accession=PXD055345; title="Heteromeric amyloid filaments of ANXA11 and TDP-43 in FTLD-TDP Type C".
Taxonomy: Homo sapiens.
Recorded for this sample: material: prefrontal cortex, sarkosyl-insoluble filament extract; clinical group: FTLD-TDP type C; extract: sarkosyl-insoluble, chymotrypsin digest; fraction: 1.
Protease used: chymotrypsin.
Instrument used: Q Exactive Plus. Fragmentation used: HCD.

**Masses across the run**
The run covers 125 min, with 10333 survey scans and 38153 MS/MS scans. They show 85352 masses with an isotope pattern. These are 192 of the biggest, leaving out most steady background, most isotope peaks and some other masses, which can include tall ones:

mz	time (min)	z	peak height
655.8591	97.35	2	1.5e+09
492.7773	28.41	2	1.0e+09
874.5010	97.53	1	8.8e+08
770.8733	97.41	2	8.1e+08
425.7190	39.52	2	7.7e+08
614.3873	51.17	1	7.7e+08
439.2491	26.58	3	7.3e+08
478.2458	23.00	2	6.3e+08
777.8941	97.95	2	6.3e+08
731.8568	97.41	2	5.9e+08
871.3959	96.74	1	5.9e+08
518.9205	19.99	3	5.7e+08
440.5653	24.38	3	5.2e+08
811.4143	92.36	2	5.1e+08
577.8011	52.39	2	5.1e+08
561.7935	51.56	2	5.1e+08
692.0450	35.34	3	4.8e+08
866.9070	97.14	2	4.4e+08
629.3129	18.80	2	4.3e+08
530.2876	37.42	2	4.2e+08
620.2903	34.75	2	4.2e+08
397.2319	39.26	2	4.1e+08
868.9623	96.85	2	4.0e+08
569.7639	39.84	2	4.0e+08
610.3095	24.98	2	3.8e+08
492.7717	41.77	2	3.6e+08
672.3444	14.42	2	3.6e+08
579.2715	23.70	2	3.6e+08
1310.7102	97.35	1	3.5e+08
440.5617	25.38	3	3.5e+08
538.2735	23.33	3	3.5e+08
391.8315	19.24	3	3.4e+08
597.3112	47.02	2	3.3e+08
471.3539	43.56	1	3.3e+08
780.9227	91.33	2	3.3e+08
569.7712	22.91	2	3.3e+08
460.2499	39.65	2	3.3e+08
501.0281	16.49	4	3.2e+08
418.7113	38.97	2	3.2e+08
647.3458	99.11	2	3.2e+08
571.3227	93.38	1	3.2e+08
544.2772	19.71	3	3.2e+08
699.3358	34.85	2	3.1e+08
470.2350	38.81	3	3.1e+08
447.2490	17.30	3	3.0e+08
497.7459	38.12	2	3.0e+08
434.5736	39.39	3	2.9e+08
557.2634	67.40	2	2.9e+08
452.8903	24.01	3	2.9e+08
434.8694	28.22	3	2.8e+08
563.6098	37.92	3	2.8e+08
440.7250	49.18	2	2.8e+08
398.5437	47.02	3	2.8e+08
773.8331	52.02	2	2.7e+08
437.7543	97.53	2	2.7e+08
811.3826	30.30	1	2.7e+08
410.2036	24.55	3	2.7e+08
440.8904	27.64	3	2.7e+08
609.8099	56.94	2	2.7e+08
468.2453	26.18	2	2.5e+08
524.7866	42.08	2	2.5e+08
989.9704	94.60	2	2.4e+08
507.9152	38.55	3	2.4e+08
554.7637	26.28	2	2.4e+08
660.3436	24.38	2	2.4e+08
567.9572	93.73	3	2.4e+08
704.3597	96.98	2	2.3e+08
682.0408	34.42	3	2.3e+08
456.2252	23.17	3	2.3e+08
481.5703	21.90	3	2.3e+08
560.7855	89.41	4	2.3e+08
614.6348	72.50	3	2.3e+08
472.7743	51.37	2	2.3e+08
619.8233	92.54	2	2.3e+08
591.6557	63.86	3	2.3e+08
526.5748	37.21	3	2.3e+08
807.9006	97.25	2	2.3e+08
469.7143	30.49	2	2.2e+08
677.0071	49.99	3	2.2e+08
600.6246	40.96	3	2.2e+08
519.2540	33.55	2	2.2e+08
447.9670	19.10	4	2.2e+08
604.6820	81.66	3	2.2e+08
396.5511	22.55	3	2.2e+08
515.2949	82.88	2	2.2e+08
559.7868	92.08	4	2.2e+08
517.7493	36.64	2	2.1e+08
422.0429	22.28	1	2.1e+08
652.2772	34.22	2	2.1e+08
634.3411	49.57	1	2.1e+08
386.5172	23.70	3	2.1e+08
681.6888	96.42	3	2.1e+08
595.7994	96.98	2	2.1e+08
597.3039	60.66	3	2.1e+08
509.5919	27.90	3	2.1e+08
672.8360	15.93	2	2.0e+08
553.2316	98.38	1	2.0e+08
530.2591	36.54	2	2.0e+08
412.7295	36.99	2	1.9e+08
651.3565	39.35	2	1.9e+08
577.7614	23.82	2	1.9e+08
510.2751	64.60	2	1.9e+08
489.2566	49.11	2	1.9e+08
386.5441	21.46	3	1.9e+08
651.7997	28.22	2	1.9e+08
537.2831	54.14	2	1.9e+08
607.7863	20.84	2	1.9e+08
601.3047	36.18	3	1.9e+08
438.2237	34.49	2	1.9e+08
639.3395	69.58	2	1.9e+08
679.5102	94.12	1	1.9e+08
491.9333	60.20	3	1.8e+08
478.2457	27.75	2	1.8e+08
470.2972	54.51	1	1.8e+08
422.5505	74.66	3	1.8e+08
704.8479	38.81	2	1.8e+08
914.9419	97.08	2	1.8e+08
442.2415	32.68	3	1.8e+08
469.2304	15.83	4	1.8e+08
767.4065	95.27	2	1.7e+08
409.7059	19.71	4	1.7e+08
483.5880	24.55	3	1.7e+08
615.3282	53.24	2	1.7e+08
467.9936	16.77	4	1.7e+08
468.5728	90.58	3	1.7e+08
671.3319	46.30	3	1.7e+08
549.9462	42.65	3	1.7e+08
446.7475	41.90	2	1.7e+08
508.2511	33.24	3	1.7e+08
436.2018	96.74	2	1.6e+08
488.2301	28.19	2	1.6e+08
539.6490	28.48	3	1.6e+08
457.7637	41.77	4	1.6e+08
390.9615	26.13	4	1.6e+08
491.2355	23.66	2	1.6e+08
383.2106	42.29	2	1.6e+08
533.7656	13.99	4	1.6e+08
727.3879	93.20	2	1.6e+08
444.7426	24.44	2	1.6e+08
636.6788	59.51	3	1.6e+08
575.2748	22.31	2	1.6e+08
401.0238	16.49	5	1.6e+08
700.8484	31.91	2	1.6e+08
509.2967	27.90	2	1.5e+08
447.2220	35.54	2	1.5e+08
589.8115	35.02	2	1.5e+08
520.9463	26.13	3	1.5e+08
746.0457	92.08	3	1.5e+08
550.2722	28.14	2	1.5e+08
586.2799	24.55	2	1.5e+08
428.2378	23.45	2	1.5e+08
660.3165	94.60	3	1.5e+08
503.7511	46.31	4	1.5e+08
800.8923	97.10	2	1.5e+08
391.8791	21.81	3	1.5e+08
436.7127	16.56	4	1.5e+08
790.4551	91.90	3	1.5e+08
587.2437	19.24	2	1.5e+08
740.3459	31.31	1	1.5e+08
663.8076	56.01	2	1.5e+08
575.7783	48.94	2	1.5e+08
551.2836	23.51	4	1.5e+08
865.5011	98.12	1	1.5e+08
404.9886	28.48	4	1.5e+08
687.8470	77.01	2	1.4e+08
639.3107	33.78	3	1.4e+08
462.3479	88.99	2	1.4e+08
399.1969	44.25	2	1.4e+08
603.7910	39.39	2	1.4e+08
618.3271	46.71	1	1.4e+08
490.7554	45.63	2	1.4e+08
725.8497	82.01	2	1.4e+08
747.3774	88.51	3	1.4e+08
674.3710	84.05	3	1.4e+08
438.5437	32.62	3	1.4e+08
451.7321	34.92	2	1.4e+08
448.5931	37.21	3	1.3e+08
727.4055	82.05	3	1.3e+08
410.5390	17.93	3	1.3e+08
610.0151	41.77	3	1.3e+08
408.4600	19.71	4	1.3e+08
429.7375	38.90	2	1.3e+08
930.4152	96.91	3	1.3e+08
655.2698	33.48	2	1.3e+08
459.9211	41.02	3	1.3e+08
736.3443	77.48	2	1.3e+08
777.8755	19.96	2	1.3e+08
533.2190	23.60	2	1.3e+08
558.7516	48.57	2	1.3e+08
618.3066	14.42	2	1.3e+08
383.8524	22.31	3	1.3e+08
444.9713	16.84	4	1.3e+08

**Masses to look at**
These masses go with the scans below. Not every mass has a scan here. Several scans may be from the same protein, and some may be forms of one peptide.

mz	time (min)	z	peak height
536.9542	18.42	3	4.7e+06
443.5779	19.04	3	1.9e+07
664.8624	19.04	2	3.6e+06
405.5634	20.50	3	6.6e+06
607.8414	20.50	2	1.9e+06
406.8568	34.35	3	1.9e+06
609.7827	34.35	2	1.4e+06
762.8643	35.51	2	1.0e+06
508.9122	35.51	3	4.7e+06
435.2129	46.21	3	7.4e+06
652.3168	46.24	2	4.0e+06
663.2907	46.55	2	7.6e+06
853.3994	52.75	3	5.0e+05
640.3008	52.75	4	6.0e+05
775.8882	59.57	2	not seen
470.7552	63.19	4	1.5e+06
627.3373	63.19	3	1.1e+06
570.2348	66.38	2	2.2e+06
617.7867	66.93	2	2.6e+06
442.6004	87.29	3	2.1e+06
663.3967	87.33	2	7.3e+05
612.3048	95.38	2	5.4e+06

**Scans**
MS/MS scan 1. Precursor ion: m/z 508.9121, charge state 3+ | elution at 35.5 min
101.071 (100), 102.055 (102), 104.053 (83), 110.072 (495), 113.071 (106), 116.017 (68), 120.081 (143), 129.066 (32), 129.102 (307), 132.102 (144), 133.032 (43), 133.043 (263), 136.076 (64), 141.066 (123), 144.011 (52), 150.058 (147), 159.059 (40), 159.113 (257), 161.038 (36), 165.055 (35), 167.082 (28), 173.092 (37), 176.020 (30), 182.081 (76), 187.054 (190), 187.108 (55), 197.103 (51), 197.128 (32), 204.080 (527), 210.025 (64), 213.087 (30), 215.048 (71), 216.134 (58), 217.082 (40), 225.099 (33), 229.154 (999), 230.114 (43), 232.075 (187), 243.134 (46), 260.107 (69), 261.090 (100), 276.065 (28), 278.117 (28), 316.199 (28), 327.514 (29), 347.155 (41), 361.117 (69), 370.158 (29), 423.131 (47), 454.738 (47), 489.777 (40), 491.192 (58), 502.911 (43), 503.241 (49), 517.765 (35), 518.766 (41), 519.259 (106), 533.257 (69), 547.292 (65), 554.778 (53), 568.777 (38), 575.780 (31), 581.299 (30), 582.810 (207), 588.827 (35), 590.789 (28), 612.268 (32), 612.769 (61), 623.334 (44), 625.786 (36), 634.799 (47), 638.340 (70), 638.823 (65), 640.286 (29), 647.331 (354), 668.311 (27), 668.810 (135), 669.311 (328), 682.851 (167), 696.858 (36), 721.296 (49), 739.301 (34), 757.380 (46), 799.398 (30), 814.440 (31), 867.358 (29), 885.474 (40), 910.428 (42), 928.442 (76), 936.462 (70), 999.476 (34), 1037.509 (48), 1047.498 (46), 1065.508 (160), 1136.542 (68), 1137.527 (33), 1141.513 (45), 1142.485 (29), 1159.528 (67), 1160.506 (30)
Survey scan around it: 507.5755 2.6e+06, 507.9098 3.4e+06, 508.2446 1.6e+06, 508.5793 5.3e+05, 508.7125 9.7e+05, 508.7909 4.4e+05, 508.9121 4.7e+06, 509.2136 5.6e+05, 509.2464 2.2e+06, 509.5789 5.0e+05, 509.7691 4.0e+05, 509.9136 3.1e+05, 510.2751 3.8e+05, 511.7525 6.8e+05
Match: C(cam)AEADRLQQSHPL [99%]
From: Spectrin alpha chain, non-erythrocytic 1 (SPTAN1, Q13813)
Ions assigned:
| m/z | ion |
|---|---|
| 132.102 | y1 |
| 229.154 | y2 |
| 581.299 | y5 |
| 489.777 | y8++ |
| 547.292 | y9++ |
| 582.810 | y10++ |
| 647.331 | y11++ |
| 682.851 | y12++ |
| 232.075 | b2 |
| 361.117 | b3 |
| 638.823 | y11-NH3++ |
| 1141.513 | b10-H2O |
| 1142.485 | b10-NH3 |
| 133.043 | a1 |
| 204.080 | a2 |
| 502.911 | precursor-H2O+++ |
| 503.241 | precursor-NH3+++ |
| 197.103 | internal-SH-CO |
| 225.099 | internal-SH |
| 101.071 | imm(Q) |
| 102.055 | imm(E) |
| 110.072 | imm(H) |

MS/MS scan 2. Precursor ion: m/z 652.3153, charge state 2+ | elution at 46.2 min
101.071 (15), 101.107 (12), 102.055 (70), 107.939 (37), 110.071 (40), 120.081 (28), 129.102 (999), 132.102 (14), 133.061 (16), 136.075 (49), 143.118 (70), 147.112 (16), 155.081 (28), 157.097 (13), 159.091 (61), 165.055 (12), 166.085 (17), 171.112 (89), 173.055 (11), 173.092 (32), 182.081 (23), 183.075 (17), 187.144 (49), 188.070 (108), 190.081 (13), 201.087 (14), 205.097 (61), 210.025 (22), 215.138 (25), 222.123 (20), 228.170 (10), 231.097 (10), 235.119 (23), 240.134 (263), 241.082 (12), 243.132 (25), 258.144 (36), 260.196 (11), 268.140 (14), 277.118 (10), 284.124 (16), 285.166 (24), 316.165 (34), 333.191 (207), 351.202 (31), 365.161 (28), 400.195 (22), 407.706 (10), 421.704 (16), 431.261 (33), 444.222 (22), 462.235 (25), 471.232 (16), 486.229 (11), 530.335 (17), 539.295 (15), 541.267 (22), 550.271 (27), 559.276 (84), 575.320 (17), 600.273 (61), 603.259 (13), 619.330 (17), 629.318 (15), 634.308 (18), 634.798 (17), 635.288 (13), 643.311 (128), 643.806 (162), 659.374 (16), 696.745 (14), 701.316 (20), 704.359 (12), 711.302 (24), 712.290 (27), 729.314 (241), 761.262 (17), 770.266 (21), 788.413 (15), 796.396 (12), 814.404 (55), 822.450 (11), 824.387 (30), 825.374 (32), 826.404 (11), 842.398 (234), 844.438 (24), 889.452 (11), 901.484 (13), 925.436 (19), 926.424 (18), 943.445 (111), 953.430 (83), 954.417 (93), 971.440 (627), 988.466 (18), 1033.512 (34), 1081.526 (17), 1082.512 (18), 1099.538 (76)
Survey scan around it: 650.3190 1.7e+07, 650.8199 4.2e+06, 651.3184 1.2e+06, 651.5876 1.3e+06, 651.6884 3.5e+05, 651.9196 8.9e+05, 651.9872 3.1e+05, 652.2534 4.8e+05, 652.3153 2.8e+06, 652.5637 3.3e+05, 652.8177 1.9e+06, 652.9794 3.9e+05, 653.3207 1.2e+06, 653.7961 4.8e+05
Match: QRDAEELEKW [99%]
From: Spectrin alpha chain, non-erythrocytic 1 (SPTAN1, Q13813)
Ions assigned:
| m/z | ion |
|---|---|
| 205.097 | y1 |
| 333.191 | y2 |
| 462.235 | y3 |
| 575.320 | y4 |
| 704.359 | y5 |
| 285.166 | b2 |
| 400.195 | b3 |
| 471.232 | b4 |
| 600.273 | b5 |
| 729.314 | b6 |
| 365.161 | b6++ |
| 842.398 | b7 |
| 421.704 | b7++ |
| 971.440 | b8 |
| 486.229 | b8++ |
| 1099.538 | b9 |
| 550.271 | b9++ |
| 316.165 | y2-NH3 |
| 444.222 | y3-H2O |
| 268.140 | b2-NH3 |
| 711.302 | b6-H2O |
| 712.290 | b6-NH3 |
| 824.387 | b7-H2O |
| 825.374 | b7-NH3 |
| 953.430 | b8-H2O |
| 954.417 | b8-NH3 |
| 1081.526 | b9-H2O |
| 1082.512 | b9-NH3 |
| 541.267 | b9-H2O++ |
| 101.071 | a1 |
| 701.316 | a6 |
| 814.404 | a7 |
| 943.445 | a8 |
| 643.311 | precursor-H2O++ |
| 643.806 | precursor-NH3++ |
| 173.092 | internal-AE-CO |
| 183.075 | internal-AE-H2O |
| 201.087 | internal-AE |
| 215.138 | internal-EL-CO |
| 240.134 | internal-EK-H2O |
| 243.132 | internal-EL |
| 258.144 | internal-EK |
| 101.107 | imm(K) |
| 102.055 | imm(E) |
| 159.091 | imm(W) |

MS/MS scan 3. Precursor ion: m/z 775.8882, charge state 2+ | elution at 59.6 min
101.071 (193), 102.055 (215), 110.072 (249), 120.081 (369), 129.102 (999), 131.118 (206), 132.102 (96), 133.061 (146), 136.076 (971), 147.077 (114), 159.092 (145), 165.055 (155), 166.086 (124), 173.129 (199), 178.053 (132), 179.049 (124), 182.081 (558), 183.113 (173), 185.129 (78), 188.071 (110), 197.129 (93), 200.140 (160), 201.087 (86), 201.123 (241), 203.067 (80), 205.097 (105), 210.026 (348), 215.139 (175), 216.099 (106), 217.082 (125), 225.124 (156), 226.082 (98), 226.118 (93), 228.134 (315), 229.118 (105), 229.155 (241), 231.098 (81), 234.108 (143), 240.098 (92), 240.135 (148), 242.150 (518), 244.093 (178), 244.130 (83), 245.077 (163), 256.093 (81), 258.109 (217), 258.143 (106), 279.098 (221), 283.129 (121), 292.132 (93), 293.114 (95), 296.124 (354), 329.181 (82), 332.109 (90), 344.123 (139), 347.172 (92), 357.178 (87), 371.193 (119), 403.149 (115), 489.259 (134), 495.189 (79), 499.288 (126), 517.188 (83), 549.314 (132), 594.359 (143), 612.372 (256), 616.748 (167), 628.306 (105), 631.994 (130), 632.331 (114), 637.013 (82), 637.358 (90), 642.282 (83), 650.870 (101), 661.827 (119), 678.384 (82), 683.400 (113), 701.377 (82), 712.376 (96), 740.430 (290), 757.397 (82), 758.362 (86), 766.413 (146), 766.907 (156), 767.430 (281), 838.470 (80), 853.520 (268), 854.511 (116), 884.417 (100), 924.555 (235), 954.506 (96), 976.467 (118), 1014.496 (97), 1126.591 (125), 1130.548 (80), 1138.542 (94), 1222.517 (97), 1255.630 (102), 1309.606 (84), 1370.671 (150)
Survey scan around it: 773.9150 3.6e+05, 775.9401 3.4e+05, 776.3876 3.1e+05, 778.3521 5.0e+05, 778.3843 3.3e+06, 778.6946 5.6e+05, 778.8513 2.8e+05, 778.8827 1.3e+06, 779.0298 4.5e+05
Match: IQEKLQIASDENY [99%]
From: Spectrin alpha chain, non-erythrocytic 1 (SPTAN1, Q13813)
Ions assigned:
| m/z | ion |
|---|---|
| 182.081 | y1 |
| 296.124 | y2 |
| 242.150 | b2 |
| 371.193 | b3 |
| 499.288 | b4 |
| 612.372 | b5 |
| 740.430 | b6 |
| 853.520 | b7 |
| 924.555 | b8 |
| 279.098 | y2-NH3 |
| 225.124 | b2-NH3 |
| 594.359 | b5-H2O |
| 332.109 | internal-SDE |
| 403.149 | internal-ASDE |
| 101.071 | imm(Q) |
| 102.055 | imm(E) |
| 136.076 | imm(Y) |

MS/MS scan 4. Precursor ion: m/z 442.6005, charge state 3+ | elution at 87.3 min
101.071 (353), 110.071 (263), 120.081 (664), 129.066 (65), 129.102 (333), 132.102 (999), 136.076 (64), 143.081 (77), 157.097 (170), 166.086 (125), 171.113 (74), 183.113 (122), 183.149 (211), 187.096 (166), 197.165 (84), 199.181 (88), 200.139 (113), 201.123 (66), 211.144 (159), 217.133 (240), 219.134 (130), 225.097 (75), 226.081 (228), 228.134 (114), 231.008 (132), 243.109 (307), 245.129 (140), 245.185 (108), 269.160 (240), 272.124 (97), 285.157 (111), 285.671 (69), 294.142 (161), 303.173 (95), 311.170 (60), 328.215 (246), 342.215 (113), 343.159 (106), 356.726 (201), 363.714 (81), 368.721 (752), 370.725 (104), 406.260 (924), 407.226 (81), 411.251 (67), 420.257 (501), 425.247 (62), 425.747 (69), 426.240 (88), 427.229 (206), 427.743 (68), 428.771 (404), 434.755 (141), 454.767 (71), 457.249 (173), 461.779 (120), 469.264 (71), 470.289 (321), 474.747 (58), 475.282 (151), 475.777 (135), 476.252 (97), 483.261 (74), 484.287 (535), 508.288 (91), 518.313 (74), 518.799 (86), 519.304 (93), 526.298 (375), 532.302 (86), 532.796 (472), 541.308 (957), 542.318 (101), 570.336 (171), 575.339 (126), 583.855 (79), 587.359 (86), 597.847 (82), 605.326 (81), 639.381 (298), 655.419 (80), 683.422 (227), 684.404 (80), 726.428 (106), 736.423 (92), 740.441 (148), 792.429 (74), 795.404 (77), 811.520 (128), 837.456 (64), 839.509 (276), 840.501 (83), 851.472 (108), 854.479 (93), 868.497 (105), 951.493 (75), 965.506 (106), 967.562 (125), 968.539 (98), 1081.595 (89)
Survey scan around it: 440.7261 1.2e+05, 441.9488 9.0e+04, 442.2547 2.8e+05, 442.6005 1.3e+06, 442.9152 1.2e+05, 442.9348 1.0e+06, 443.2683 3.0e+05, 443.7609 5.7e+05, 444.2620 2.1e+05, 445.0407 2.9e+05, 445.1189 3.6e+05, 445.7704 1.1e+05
Match: RGKDLIGVQNLL [99%]
From: Spectrin alpha chain, non-erythrocytic 1 (SPTAN1, Q13813)
Ions assigned:
| m/z | ion |
|---|---|
| 132.102 | y1 |
| 245.185 | y2 |
| 457.249 | b4 |
| 570.336 | b5 |
| 285.671 | b5++ |
| 683.422 | b6 |
| 342.215 | b6++ |
| 740.441 | b7 |
| 370.725 | b7++ |
| 839.509 | b8 |
| 420.257 | b8++ |
| 967.562 | b9 |
| 484.287 | b9++ |
| 1081.595 | b10 |
| 541.308 | b10++ |
| 597.847 | b11++ |
| 411.251 | b8-H2O++ |
| 475.282 | b9-H2O++ |
| 475.777 | b9-NH3++ |
| 532.302 | b10-H2O++ |
| 532.796 | b10-NH3++ |
| 655.419 | a6 |
| 285.157 | internal-GVQ |
| 101.071 | imm(Q) |

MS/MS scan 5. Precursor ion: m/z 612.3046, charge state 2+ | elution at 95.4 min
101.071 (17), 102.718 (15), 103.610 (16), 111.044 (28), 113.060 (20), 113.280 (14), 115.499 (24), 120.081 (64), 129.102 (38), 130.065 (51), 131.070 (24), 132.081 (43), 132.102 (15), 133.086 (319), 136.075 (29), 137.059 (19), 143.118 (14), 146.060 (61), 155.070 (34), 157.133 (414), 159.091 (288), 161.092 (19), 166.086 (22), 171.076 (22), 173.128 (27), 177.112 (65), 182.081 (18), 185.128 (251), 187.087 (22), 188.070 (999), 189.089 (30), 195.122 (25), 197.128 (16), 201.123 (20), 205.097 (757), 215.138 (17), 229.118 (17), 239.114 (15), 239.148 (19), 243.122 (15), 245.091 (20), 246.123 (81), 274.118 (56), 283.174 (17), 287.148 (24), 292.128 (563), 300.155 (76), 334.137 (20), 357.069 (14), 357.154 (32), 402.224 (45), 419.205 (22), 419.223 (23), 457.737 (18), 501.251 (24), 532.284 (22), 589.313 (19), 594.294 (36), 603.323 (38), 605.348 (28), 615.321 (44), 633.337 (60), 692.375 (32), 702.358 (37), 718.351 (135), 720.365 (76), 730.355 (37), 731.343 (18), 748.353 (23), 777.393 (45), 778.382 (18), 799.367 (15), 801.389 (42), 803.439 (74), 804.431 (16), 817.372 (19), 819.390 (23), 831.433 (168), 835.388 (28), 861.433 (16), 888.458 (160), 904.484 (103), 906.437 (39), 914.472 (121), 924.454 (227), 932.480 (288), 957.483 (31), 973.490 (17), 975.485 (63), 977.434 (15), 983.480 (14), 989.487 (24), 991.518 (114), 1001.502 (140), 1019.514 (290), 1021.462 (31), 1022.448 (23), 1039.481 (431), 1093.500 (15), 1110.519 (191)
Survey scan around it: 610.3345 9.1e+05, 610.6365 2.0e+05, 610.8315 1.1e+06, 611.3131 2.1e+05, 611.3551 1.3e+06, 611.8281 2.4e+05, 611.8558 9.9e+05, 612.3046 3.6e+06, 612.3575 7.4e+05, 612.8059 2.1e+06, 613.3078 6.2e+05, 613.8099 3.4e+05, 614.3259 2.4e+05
Match: LADFRDLTSW [99%]
From: Spectrin alpha chain, non-erythrocytic 1 (SPTAN1, Q13813)
Ions assigned:
| m/z | ion |
|---|---|
| 205.097 | y1 |
| 292.128 | y2 |
| 777.393 | y6 |
| 924.454 | y7 |
| 1039.481 | y8 |
| 1110.519 | y9 |
| 185.128 | b2 |
| 300.155 | b3 |
| 603.323 | b5 |
| 718.351 | b6 |
| 831.433 | b7 |
| 932.480 | b8 |
| 1019.514 | b9 |
| 187.087 | y1-H2O |
| 274.118 | y2-H2O |
| 906.437 | y7-H2O |
| 1021.462 | y8-H2O |
| 1022.448 | y8-NH3 |
| 1093.500 | y9-NH3 |
| 914.472 | b8-H2O |
| 457.737 | b8-H2O++ |
| 1001.502 | b9-H2O |
| 501.251 | b9-H2O++ |
| 157.133 | a2 |
| 803.439 | a7 |
| 904.484 | a8 |
| 991.518 | a9 |
| 197.128 | internal-LT-H2O |
| 201.123 | internal-DL-CO |
| 215.138 | internal-LT |
| 229.118 | internal-DL |
| 334.137 | internal-ADF |
| 419.205 | internal-DFR |
| 532.284 | internal-FRDL |
| 120.081 | imm(F) |
| 159.091 | imm(W) |

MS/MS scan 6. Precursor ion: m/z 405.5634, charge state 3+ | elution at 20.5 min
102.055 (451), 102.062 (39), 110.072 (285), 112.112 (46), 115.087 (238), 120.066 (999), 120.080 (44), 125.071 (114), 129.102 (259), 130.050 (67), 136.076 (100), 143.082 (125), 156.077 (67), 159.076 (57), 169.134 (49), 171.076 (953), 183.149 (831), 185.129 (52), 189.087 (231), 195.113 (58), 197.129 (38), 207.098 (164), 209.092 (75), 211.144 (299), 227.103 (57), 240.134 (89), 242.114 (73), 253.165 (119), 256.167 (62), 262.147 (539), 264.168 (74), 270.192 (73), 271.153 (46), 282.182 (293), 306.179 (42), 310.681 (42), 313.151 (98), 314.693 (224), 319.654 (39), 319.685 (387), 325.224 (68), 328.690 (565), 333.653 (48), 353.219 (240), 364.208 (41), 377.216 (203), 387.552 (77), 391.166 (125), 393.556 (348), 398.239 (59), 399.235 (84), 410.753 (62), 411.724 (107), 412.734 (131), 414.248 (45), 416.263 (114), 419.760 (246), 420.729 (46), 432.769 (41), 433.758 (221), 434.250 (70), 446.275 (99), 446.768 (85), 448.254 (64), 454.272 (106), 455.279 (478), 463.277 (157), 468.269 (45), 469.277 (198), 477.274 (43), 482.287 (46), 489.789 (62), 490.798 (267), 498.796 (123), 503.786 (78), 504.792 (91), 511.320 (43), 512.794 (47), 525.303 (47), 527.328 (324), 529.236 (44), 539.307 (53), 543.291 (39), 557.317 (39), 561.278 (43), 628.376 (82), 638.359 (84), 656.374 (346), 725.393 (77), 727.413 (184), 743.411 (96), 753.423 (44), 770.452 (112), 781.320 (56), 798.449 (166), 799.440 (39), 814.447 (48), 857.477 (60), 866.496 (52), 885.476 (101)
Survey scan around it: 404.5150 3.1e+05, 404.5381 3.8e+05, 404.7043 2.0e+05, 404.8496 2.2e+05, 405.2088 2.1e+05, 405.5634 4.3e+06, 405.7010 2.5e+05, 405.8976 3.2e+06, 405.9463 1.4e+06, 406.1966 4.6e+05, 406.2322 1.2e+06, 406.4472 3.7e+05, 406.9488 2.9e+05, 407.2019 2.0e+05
Match: IREKEPIAAST [99%]
From: Spectrin alpha chain, non-erythrocytic 1 (SPTAN1, Q13813)
Ions assigned:
| m/z | ion |
|---|---|
| 120.066 | y1 |
| 207.098 | y2 |
| 270.192 | b2 |
| 399.235 | b3 |
| 527.328 | b4 |
| 264.168 | b4++ |
| 656.374 | b5 |
| 328.690 | b5++ |
| 753.423 | b6 |
| 377.216 | b6++ |
| 433.758 | b7++ |
| 469.277 | b8++ |
| 504.792 | b9++ |
| 102.055 | y1-H2O |
| 189.087 | y2-H2O |
| 253.165 | b2-NH3 |
| 638.359 | b5-H2O |
| 319.685 | b5-H2O++ |
| 539.307 | b10-H2O++ |
| 628.376 | a5 |
| 256.167 | internal-IAA |
| 282.182 | internal-PIA |
| 353.219 | internal-PIAA |
| 414.248 | internal-REK |
| 543.291 | internal-REKE |

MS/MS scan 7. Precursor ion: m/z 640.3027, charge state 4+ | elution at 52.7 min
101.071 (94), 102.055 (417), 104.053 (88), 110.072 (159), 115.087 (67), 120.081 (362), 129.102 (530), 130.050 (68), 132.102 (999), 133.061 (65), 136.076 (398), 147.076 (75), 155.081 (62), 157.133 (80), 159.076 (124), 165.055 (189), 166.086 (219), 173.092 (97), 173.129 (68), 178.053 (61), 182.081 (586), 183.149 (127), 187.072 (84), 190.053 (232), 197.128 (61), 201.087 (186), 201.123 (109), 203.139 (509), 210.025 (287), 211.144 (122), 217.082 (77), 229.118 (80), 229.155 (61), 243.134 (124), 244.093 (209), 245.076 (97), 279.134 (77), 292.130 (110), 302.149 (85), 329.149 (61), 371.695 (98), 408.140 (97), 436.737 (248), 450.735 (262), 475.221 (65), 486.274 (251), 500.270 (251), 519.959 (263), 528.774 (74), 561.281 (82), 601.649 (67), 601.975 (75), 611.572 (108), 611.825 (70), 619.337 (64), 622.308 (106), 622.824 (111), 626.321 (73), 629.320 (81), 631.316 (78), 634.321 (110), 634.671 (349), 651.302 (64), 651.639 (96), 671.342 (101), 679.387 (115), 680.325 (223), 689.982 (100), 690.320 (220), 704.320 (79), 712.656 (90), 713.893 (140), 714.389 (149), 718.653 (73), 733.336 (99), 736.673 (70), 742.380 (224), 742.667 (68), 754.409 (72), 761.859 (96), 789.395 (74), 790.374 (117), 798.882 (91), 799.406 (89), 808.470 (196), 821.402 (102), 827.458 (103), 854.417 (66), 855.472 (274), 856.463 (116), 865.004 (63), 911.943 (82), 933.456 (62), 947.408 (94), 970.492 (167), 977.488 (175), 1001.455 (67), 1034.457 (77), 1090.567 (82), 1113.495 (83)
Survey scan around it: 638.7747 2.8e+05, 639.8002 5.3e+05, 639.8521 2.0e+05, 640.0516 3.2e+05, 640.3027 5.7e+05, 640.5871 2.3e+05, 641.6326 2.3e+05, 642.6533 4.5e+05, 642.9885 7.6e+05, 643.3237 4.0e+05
Match: M(ox)REKEPIVGSTDYGKDEDSAEAL picked at isotope +2 [99%]
From: Spectrin alpha chain, non-erythrocytic 1 (SPTAN1, Q13813)
Ions assigned:
| m/z | ion |
|---|---|
| 132.102 | y1 |
| 203.139 | y2 |
| 1034.457 | y10 |
| 561.281 | b4 |
| 690.320 | b5 |
| 450.735 | b7++ |
| 500.270 | b8++ |
| 528.774 | b9++ |
| 622.824 | b11++ |
| 680.325 | b12++ |
| 761.859 | b13++ |
| 790.374 | b14++ |
| 854.417 | b15++ |
| 911.943 | b16++ |
| 651.302 | b17+++ |
| 718.653 | b19+++ |
| 626.321 | b5-CH4SO |
| 102.055 | imm(E) |
| 104.053 | imm(M) |
| 136.076 | imm(Y) |
| 651.639 | b17+++ 13C |

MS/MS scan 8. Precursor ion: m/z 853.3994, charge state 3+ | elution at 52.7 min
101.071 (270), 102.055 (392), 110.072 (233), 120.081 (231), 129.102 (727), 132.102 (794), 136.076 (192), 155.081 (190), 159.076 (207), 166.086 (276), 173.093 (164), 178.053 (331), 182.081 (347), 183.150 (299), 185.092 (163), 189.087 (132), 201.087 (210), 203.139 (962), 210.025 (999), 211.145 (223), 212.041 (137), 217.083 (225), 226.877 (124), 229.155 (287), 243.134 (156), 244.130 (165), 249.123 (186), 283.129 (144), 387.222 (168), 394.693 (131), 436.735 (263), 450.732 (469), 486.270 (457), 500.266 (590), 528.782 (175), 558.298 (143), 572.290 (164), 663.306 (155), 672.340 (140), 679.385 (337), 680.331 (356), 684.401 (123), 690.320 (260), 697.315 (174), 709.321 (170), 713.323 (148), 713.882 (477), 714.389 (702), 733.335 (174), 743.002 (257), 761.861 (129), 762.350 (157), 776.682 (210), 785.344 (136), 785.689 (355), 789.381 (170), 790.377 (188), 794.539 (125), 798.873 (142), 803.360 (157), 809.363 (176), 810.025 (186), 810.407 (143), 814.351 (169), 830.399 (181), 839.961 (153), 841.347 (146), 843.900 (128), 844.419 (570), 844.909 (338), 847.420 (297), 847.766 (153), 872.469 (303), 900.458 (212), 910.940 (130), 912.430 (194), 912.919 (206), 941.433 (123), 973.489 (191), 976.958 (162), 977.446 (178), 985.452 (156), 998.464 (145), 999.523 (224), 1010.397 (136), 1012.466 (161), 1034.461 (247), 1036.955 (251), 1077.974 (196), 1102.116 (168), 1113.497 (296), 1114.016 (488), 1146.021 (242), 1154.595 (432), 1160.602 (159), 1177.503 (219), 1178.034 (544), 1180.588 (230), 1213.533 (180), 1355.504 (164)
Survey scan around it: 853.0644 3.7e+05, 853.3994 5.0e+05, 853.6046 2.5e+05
Match: M(ox)REKEPIVGSTDYGKDEDSAEAL picked at isotope +2 [99%]
From: Spectrin alpha chain, non-erythrocytic 1 (SPTAN1, Q13813)
Ions assigned:
| m/z | ion |
|---|---|
| 132.102 | y1 |
| 203.139 | y2 |
| 977.446 | y9 |
| 1034.461 | y10 |
| 998.464 | y19++ |
| 690.320 | b5 |
| 900.458 | b7 |
| 450.732 | b7++ |
| 999.523 | b8 |
| 500.266 | b8++ |
| 528.782 | b9++ |
| 572.290 | b10++ |
| 680.331 | b12++ |
| 761.861 | b13++ |
| 790.377 | b14++ |
| 1177.503 | b21++ |
| 872.469 | a7 |
| 244.130 | internal-VGS |
| 102.055 | imm(E) |
| 136.076 | imm(Y) |

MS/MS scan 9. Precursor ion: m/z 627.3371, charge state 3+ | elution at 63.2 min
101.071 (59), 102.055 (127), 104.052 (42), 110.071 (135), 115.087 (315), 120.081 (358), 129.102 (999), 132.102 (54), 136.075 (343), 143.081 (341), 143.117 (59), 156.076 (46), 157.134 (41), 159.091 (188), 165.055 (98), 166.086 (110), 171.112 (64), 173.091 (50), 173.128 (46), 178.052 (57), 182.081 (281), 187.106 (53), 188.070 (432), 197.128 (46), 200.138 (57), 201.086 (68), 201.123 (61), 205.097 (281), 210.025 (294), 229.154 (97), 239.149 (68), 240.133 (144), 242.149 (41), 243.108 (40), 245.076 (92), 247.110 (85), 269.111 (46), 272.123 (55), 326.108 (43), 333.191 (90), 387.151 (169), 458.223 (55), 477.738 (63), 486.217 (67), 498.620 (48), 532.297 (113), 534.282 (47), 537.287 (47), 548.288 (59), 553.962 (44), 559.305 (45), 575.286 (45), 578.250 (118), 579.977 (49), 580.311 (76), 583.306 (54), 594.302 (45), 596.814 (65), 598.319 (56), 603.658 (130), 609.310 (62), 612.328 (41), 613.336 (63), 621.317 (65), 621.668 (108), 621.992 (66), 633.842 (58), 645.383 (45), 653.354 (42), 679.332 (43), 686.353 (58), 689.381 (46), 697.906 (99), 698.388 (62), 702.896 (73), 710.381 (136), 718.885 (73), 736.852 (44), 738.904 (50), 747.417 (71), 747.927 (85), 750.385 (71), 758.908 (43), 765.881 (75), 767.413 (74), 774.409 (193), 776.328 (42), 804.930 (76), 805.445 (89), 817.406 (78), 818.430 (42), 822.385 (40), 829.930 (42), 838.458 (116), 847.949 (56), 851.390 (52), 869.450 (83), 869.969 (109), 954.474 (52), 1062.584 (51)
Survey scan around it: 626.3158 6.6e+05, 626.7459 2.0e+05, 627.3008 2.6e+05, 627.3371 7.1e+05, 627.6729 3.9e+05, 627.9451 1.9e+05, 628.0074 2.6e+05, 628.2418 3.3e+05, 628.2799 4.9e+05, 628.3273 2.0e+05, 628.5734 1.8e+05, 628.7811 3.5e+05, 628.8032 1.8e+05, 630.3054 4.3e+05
Match: AAEDVKAKLHELNQKW [99%]
From: Spectrin alpha chain, non-erythrocytic 1 (SPTAN1, Q13813)
Ions assigned:
| m/z | ion |
|---|---|
| 205.097 | y1 |
| 333.191 | y2 |
| 575.286 | y4 |
| 817.406 | y6 |
| 954.474 | y7 |
| 477.738 | y7++ |
| 534.282 | y8++ |
| 633.842 | y10++ |
| 697.906 | y11++ |
| 579.977 | y14+++ |
| 603.658 | y15+++ |
| 143.081 | b2 |
| 272.123 | b3 |
| 387.151 | b4 |
| 486.217 | b5 |
| 532.297 | b10++ |
| 596.814 | b11++ |
| 653.354 | b12++ |
| 710.381 | b13++ |
| 774.409 | b14++ |
| 838.458 | b15++ |
| 689.381 | y11-NH3++ |
| 115.087 | a2 |
| 458.223 | a5 |
| 621.668 | precursor-NH3+++ |
| 101.071 | imm(Q) |
| 102.055 | imm(E) |
| 110.071 | imm(H) |
| 159.091 | imm(W) |
| 580.311 | y14+++ 13C |

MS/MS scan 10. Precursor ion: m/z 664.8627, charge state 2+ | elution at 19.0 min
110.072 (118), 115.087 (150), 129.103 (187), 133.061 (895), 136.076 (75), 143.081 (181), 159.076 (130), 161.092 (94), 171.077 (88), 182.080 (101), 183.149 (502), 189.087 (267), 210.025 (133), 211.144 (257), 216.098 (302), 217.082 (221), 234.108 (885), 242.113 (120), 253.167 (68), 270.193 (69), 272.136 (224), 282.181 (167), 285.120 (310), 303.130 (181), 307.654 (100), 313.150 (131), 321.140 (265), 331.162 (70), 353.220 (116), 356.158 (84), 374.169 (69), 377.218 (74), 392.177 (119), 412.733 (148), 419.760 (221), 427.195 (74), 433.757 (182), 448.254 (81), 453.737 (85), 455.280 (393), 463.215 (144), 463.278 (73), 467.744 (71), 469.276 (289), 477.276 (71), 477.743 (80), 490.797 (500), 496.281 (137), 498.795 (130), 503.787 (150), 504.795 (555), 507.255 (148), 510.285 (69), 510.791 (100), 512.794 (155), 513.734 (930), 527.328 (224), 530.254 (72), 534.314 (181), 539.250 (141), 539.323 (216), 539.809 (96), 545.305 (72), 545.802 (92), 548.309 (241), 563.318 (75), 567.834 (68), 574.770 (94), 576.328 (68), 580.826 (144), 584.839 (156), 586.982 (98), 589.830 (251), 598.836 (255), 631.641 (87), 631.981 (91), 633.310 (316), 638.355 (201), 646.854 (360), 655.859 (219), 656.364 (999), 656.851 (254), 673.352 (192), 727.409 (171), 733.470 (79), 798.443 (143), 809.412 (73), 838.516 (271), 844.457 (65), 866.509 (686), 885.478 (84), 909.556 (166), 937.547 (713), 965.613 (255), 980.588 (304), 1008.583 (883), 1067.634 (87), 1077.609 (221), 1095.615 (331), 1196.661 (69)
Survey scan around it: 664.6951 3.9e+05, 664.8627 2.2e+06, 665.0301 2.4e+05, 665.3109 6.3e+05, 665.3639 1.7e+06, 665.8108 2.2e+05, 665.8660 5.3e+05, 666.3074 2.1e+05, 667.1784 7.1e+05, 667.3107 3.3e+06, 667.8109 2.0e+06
Against scan 6, the neutral mass is about 114.04 Da heavier. Shared peaks include that scan's b2, b4, b6++, b7++, b8++ and b9++. Moved by the same mass: that scan's y1 to 234.108 (y2 here), y2 to 321.140 (y3 here).
Match: IREKEPIAASTN [99%]
From: Spectrin alpha chain, non-erythrocytic 1 (SPTAN1, Q13813)
Ions assigned:
| m/z | ion |
|---|---|
| 133.061 | y1 |
| 234.108 | y2 |
| 321.140 | y3 |
| 392.177 | y4 |
| 463.215 | y5 |
| 673.352 | y7 |
| 270.193 | b2 |
| 527.328 | b4 |
| 377.218 | b6++ |
| 866.509 | b7 |
| 433.757 | b7++ |
| 937.547 | b8 |
| 469.276 | b8++ |
| 1008.583 | b9 |
| 504.795 | b9++ |
| 1095.615 | b10 |
| 548.309 | b10++ |
| 1196.661 | b11 |
| 598.836 | b11++ |
| 216.098 | y2-H2O |
| 217.082 | y2-NH3 |
| 303.130 | y3-H2O |
| 374.169 | y4-H2O |
| 253.167 | b2-NH3 |
| 638.355 | b5-H2O |
| 496.281 | b9-NH3++ |
| 1077.609 | b10-H2O |
| 589.830 | b11-H2O++ |
| 838.516 | a7 |
| 909.556 | a8 |
| 980.588 | a9 |
| 655.859 | precursor-H2O++ |
| 115.087 | internal-AA-CO |
| 143.081 | internal-AA |
| 159.076 | internal-AS |
| 161.092 | internal-ST-CO |
| 171.077 | internal-ST-H2O |
| 183.149 | internal-PI-CO |
| 189.087 | internal-ST |
| 211.144 | internal-PI |
| 282.181 | internal-PIA |
| 331.162 | internal-AAST |
| 353.220 | internal-PIAA |

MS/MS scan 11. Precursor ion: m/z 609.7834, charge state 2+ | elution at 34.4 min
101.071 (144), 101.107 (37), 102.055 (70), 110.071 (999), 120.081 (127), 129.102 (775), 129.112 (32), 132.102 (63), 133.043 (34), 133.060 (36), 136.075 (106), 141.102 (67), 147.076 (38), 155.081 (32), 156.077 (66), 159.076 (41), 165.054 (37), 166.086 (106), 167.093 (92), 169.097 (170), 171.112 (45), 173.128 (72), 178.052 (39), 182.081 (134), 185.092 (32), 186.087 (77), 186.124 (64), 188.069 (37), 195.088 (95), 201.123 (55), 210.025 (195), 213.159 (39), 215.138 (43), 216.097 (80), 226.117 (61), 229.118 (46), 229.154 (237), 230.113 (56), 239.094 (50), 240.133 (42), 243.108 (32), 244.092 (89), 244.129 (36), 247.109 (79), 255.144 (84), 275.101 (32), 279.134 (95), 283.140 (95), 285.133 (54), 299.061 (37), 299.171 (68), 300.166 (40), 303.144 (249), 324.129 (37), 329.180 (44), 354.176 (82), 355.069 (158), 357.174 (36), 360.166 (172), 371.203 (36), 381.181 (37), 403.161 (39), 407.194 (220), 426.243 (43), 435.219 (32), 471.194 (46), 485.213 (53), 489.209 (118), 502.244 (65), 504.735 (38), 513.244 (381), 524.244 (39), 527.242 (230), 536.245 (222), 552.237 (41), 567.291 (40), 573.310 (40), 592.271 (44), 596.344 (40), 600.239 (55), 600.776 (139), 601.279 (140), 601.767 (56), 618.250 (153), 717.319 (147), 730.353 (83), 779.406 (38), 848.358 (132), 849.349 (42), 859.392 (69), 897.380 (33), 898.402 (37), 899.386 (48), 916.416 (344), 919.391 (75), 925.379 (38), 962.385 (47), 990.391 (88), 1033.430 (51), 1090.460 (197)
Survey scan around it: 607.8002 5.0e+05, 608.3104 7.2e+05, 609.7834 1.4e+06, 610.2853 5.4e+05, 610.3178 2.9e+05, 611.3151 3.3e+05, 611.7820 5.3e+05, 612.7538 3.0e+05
Match: KGNAMVEEGHF [99%]
From: Spectrin alpha chain, non-erythrocytic 1 (SPTAN1, Q13813)
Ions assigned:
| m/z | ion |
|---|---|
| 166.086 | y1 |
| 303.144 | y2 |
| 360.166 | y3 |
| 489.209 | y4 |
| 618.250 | y5 |
| 717.319 | y6 |
| 848.358 | y7 |
| 919.391 | y8 |
| 1033.430 | y9 |
| 1090.460 | y10 |
| 186.124 | b2 |
| 300.166 | b3 |
| 371.203 | b4 |
| 502.244 | b5 |
| 730.353 | b7 |
| 859.392 | b8 |
| 916.416 | b9 |
| 527.242 | b10++ |
| 285.133 | y2-H2O |
| 471.194 | y4-H2O |
| 600.239 | y5-H2O |
| 169.097 | b2-NH3 |
| 283.140 | b3-NH3 |
| 354.176 | b4-NH3 |
| 485.213 | b5-NH3 |
| 898.402 | b9-H2O |
| 899.386 | b9-NH3 |
| 101.107 | a1 |
| 600.776 | precursor-H2O++ |
| 167.093 | internal-GH-CO |
| 186.087 | internal-NA |
| 195.088 | internal-GH |
| 201.123 | internal-VE-CO |
| 229.118 | internal-VE |
| 243.108 | internal-GNA |
| 324.129 | internal-EGH |
| 102.055 | imm(E) |
| 110.071 | imm(H) |
| 120.081 | imm(F) |
| 601.279 | precursor-H2O++ 13C |

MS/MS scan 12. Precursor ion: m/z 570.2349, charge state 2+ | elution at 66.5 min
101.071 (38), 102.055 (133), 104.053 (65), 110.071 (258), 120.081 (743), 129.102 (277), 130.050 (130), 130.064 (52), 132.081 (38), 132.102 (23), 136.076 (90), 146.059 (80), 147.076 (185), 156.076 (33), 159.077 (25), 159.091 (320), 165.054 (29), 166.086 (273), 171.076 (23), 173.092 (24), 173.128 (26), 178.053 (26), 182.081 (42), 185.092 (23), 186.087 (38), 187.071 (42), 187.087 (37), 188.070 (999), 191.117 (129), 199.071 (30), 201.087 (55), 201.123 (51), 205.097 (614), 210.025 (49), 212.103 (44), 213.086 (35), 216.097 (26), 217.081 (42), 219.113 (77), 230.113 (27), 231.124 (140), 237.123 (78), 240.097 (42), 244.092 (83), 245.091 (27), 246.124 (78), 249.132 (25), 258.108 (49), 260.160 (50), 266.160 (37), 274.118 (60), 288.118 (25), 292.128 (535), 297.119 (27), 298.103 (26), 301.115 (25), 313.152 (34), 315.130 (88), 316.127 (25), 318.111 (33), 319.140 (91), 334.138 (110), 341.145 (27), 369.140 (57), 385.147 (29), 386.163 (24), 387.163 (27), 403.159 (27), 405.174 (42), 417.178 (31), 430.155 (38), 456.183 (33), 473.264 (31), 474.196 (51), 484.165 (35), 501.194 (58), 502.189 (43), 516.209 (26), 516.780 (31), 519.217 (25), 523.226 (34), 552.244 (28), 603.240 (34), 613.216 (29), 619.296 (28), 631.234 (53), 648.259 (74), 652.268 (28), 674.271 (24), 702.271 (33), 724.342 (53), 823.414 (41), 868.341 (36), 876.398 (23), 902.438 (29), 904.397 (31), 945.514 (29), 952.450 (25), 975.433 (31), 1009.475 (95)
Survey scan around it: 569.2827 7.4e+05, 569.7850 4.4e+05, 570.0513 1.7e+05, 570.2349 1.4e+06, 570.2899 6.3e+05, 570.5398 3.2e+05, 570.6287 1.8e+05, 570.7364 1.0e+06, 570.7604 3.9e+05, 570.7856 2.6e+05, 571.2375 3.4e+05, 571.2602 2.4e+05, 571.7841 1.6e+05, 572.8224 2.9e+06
Match: FADANEAESW [99%]
From: Spectrin alpha chain, non-erythrocytic 1 (SPTAN1, Q13813)
Ions assigned:
| m/z | ion |
|---|---|
| 205.097 | y1 |
| 292.128 | y2 |
| 219.113 | b2 |
| 334.138 | b3 |
| 405.174 | b4 |
| 519.217 | b5 |
| 648.259 | b6 |
| 187.087 | y1-H2O |
| 274.118 | y2-H2O |
| 403.159 | y3-H2O |
| 474.196 | y4-H2O |
| 603.240 | y5-H2O |
| 316.127 | b3-H2O |
| 387.163 | b4-H2O |
| 502.189 | b5-NH3 |
| 631.234 | b6-NH3 |
| 702.271 | b7-NH3 |
| 191.117 | a2 |
| 258.108 | internal-ADA |
| 288.118 | internal-AES |
| 297.119 | internal-ANE-H2O |
| 301.115 | internal-DAN |
| 315.130 | internal-ANE |
| 386.163 | internal-ANEA |
| 430.155 | internal-DANE |
| 102.055 | imm(E) |
| 120.081 | imm(F) |
| 159.091 | imm(W) |
Looks chimeric with: MGEVMREAAF, charge 2, m/z 570.76; its peaks: y1 166.086, y2 237.123, b3 318.111, b4 417.178, y6 724.342, y7 823.414, b8 904.397, y8 952.450, b9 975.433, y9 1009.475

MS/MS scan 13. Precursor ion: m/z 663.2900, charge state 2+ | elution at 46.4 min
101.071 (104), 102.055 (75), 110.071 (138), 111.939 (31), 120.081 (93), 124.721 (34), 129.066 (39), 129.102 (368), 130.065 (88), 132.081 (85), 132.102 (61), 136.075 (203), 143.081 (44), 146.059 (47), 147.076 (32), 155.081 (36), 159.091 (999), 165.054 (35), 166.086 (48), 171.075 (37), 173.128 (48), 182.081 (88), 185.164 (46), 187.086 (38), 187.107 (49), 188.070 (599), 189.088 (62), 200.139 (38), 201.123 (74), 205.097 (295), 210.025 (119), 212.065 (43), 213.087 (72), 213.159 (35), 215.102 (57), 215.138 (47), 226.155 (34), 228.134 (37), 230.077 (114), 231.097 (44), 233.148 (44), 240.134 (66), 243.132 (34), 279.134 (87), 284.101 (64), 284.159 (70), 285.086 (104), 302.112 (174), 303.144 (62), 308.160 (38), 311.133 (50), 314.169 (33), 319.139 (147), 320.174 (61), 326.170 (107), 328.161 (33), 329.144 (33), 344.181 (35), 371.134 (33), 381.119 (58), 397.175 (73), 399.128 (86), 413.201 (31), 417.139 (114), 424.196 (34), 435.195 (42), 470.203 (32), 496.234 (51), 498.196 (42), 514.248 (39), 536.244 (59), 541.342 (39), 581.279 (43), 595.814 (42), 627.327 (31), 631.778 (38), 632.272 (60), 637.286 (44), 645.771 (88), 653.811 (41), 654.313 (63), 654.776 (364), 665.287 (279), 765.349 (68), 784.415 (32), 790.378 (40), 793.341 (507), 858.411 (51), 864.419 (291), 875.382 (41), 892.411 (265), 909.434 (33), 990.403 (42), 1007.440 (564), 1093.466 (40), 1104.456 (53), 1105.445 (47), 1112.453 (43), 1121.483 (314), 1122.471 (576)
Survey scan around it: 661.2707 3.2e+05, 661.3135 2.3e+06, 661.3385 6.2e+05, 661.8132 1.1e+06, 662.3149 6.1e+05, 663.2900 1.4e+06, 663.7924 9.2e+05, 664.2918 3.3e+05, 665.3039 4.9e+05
Match: YRDTEQVDNW [99%]
From: Spectrin alpha chain, non-erythrocytic 1 (SPTAN1, Q13813)
Ions assigned:
| m/z | ion |
|---|---|
| 205.097 | y1 |
| 319.139 | y2 |
| 320.174 | b2 |
| 435.195 | b3 |
| 536.244 | b4 |
| 665.287 | b5 |
| 793.341 | b6 |
| 397.175 | b6++ |
| 892.411 | b7 |
| 1007.440 | b8 |
| 1121.483 | b9 |
| 187.086 | y1-H2O |
| 302.112 | y2-NH3 |
| 417.139 | y3-NH3 |
| 303.144 | b2-NH3 |
| 875.382 | b7-NH3 |
| 1104.456 | b9-NH3 |
| 765.349 | a6 |
| 864.419 | a7 |
| 654.776 | precursor-NH3++ |
| 187.107 | internal-VD-CO |
| 200.139 | internal-QV-CO |
| 213.087 | internal-TE-H2O |
| 215.102 | internal-VD |
| 228.134 | internal-QV |
| 230.077 | internal-DN |
| 231.097 | internal-TE |
| 329.144 | internal-VDN |
| 101.071 | imm(Q) |
| 102.055 | imm(E) |
| 136.075 | imm(Y) |
| 159.091 | imm(W) |

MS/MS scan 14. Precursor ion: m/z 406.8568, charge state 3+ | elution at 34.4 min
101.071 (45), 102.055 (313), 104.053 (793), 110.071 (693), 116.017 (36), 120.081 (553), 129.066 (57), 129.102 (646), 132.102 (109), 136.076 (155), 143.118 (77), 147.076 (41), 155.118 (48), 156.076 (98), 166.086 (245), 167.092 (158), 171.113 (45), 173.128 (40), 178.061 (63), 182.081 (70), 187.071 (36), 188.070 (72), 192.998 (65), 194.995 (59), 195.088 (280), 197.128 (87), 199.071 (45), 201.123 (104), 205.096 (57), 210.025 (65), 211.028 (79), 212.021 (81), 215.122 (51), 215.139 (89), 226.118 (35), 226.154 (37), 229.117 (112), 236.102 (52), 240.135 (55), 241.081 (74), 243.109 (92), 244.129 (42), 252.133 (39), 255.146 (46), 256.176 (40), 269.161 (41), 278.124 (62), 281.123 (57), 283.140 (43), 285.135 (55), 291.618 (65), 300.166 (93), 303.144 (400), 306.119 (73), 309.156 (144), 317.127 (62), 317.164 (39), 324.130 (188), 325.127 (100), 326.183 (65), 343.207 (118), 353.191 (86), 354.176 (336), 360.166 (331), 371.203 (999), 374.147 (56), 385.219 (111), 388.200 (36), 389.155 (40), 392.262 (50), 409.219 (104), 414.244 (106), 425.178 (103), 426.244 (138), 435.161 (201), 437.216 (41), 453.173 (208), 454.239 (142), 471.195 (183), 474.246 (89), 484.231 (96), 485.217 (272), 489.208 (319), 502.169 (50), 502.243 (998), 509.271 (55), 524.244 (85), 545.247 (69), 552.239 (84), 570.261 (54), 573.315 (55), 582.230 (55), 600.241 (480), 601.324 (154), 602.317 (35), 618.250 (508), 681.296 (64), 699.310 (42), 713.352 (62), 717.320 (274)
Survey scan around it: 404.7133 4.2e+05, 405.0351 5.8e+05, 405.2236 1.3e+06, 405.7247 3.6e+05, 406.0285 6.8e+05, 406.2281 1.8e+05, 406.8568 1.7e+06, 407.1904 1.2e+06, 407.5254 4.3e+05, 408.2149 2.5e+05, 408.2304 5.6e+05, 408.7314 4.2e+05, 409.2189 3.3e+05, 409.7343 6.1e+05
The same neutral mass as scan 11, in a different charge state and at about the same time. Recurring here: that scan's b4, b5, y1, y2, y3, y4, y5 and y6.
Match: KGNAMVEEGHF [99%]
From: Spectrin alpha chain, non-erythrocytic 1 (SPTAN1, Q13813)
Ions assigned:
| m/z | ion |
|---|---|
| 166.086 | y1 |
| 303.144 | y2 |
| 360.166 | y3 |
| 489.208 | y4 |
| 618.250 | y5 |
| 717.320 | y6 |
| 300.166 | b3 |
| 371.203 | b4 |
| 502.243 | b5 |
| 285.135 | y2-H2O |
| 471.195 | y4-H2O |
| 236.102 | y4-H2O++ |
| 600.241 | y5-H2O |
| 699.310 | y6-H2O |
| 283.140 | b3-NH3 |
| 353.191 | b4-H2O |
| 354.176 | b4-NH3 |
| 484.231 | b5-H2O |
| 485.217 | b5-NH3 |
| 243.109 | b5-NH3++ |
| 343.207 | a4 |
| 474.246 | a5 |
| 167.092 | internal-GH-CO |
| 187.071 | internal-EG |
| 195.088 | internal-GH |
| 201.123 | internal-VE-CO |
| 229.117 | internal-VE |
| 306.119 | internal-EGH-H2O |
| 317.127 | internal-NAM |
| 324.130 | internal-EGH |
| 374.147 | internal-GNAM |
| 453.173 | internal-EEGH |
| 102.055 | imm(E) |
| 104.053 | imm(M) |
| 110.071 | imm(H) |
| 120.081 | imm(F) |

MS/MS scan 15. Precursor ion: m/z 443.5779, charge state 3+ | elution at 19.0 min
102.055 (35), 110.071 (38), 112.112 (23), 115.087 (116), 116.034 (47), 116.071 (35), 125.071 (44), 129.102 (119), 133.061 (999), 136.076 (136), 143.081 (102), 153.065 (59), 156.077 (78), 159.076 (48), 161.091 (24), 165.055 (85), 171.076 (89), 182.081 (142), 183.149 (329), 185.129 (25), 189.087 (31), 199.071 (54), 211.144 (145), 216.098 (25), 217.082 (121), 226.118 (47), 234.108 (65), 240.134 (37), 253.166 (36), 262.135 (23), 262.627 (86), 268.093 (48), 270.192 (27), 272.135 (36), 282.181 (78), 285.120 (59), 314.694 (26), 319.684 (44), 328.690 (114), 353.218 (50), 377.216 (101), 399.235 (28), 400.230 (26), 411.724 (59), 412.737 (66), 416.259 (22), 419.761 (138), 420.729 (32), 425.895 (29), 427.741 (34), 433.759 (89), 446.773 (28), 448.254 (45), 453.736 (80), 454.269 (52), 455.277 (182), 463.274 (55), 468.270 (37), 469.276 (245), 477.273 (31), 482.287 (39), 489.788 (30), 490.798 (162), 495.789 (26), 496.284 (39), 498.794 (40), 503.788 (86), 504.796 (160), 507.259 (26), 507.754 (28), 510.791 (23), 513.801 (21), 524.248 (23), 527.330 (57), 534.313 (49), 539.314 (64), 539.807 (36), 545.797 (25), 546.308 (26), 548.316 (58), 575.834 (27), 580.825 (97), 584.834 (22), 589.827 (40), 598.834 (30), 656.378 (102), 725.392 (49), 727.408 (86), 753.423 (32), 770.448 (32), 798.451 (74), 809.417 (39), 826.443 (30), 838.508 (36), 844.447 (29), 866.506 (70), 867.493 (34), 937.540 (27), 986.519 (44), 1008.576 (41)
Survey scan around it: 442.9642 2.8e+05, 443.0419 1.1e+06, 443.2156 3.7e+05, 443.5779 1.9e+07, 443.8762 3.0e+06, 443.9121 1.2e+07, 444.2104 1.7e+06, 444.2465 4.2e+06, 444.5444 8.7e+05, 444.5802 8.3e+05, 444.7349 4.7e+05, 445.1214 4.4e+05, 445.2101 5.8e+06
The same neutral mass as scan 10, in a different charge state and at about the same time. The peaks in common include that scan's b8, b8++, b9, b9++, b10++, b11++, y1 and y2.
Match: IREKEPIAASTN [99%]
From: Spectrin alpha chain, non-erythrocytic 1 (SPTAN1, Q13813)
Ions assigned:
| m/z | ion |
|---|---|
| 133.061 | y1 |
| 234.108 | y2 |
| 270.192 | b2 |
| 399.235 | b3 |
| 527.330 | b4 |
| 656.378 | b5 |
| 328.690 | b5++ |
| 753.423 | b6 |
| 377.216 | b6++ |
| 866.506 | b7 |
| 433.759 | b7++ |
| 937.540 | b8 |
| 469.276 | b8++ |
| 1008.576 | b9 |
| 504.796 | b9++ |
| 548.316 | b10++ |
| 598.834 | b11++ |
| 116.034 | y1-NH3 |
| 216.098 | y2-H2O |
| 217.082 | y2-NH3 |
| 253.166 | b2-NH3 |
| 319.684 | b5-H2O++ |
| 495.789 | b9-H2O++ |
| 496.284 | b9-NH3++ |
| 589.827 | b11-H2O++ |
| 838.508 | a7 |
| 282.181 | internal-PIA |
| 353.218 | internal-PIAA |
| 102.055 | imm(E) |

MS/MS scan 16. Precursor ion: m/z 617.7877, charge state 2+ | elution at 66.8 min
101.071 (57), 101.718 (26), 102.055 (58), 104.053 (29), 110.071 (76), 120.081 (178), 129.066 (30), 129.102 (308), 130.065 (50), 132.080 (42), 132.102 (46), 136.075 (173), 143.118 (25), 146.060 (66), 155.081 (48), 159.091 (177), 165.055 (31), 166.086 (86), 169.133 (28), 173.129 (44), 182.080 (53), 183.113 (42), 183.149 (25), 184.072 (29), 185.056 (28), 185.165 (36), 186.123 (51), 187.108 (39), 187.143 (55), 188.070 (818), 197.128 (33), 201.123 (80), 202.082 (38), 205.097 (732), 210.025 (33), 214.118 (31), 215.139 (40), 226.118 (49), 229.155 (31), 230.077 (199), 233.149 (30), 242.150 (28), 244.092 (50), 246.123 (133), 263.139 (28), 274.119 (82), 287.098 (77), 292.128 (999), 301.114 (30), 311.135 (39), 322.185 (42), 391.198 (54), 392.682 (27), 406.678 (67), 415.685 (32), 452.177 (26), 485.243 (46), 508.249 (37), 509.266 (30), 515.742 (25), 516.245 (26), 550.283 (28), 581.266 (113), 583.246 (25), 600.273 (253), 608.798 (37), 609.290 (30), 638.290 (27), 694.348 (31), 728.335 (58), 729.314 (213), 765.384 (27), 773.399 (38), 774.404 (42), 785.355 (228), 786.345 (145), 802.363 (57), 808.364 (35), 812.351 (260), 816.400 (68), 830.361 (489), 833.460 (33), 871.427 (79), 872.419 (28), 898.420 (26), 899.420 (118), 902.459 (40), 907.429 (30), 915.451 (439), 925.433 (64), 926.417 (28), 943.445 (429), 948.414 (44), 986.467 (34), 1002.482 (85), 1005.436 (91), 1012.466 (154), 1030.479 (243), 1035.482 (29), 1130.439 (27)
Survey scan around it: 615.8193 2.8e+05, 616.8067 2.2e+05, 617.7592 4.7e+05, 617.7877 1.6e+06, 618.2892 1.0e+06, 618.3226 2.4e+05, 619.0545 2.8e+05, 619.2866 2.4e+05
Match: NRDVDETISW [99%]
From: Spectrin alpha chain, non-erythrocytic 1 (SPTAN1, Q13813)
Ions assigned:
| m/z | ion |
|---|---|
| 205.097 | y1 |
| 292.128 | y2 |
| 485.243 | b4 |
| 600.273 | b5 |
| 729.314 | b6 |
| 830.361 | b7 |
| 415.685 | b7++ |
| 943.445 | b8 |
| 1030.479 | b9 |
| 515.742 | b9++ |
| 274.119 | y2-H2O |
| 583.246 | b5-NH3 |
| 812.351 | b7-H2O |
| 406.678 | b7-H2O++ |
| 925.433 | b8-H2O |
| 926.417 | b8-NH3 |
| 1012.466 | b9-H2O |
| 802.363 | a7 |
| 915.451 | a8 |
| 1002.482 | a9 |
| 173.129 | internal-IS-CO |
| 183.113 | internal-IS-H2O |
| 187.143 | internal-TI-CO |
| 197.128 | internal-TI-H2O |
| 201.123 | internal-IS |
| 215.139 | internal-TI |
| 102.055 | imm(E) |
| 159.091 | imm(W) |
| 516.245 | b9++ 13C |

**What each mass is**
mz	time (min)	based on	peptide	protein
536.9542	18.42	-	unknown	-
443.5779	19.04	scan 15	IREKEPIAASTN	SPTAN1
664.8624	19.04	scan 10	IREKEPIAASTN	SPTAN1
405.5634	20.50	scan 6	IREKEPIAAST	SPTAN1
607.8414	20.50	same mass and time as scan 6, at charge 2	IREKEPIAAST	SPTAN1
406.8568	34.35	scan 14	KGNAMVEEGHF	SPTAN1
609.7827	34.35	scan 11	KGNAMVEEGHF	SPTAN1
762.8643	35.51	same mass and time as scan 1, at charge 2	C(cam)AEADRLQQSHPL	SPTAN1
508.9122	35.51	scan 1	C(cam)AEADRLQQSHPL	SPTAN1
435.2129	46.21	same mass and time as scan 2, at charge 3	QRDAEELEKW	SPTAN1
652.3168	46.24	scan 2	QRDAEELEKW	SPTAN1
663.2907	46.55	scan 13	YRDTEQVDNW	SPTAN1
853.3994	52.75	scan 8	M(ox)REKEPIVGSTDYGKDEDSAEAL picked at isotope +2	SPTAN1
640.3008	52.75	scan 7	M(ox)REKEPIVGSTDYGKDEDSAEAL picked at isotope +2	SPTAN1
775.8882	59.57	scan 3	IQEKLQIASDENY	SPTAN1
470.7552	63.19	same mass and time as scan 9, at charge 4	AAEDVKAKLHELNQKW	SPTAN1
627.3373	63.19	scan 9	AAEDVKAKLHELNQKW	SPTAN1
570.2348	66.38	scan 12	FADANEAESW	SPTAN1
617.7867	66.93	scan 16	NRDVDETISW	SPTAN1
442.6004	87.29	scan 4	RGKDLIGVQNLL	SPTAN1
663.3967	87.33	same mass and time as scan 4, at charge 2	RGKDLIGVQNLL	SPTAN1
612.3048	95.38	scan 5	LADFRDLTSW	SPTAN1

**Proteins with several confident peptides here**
- Scans 1, 2, 3, 4, 5, 6, 7, 8, 9, 10, 11, 12, 13, 14, 15 and 16: 13 peptides of Spectrin alpha chain, non-erythrocytic 1 (SPTAN1, Q13813). These scans cover residues 50-72, 261-270, 315-327, 367-376, 473-482, 800-823, 846-872 and 896-928 of its 2472 residues.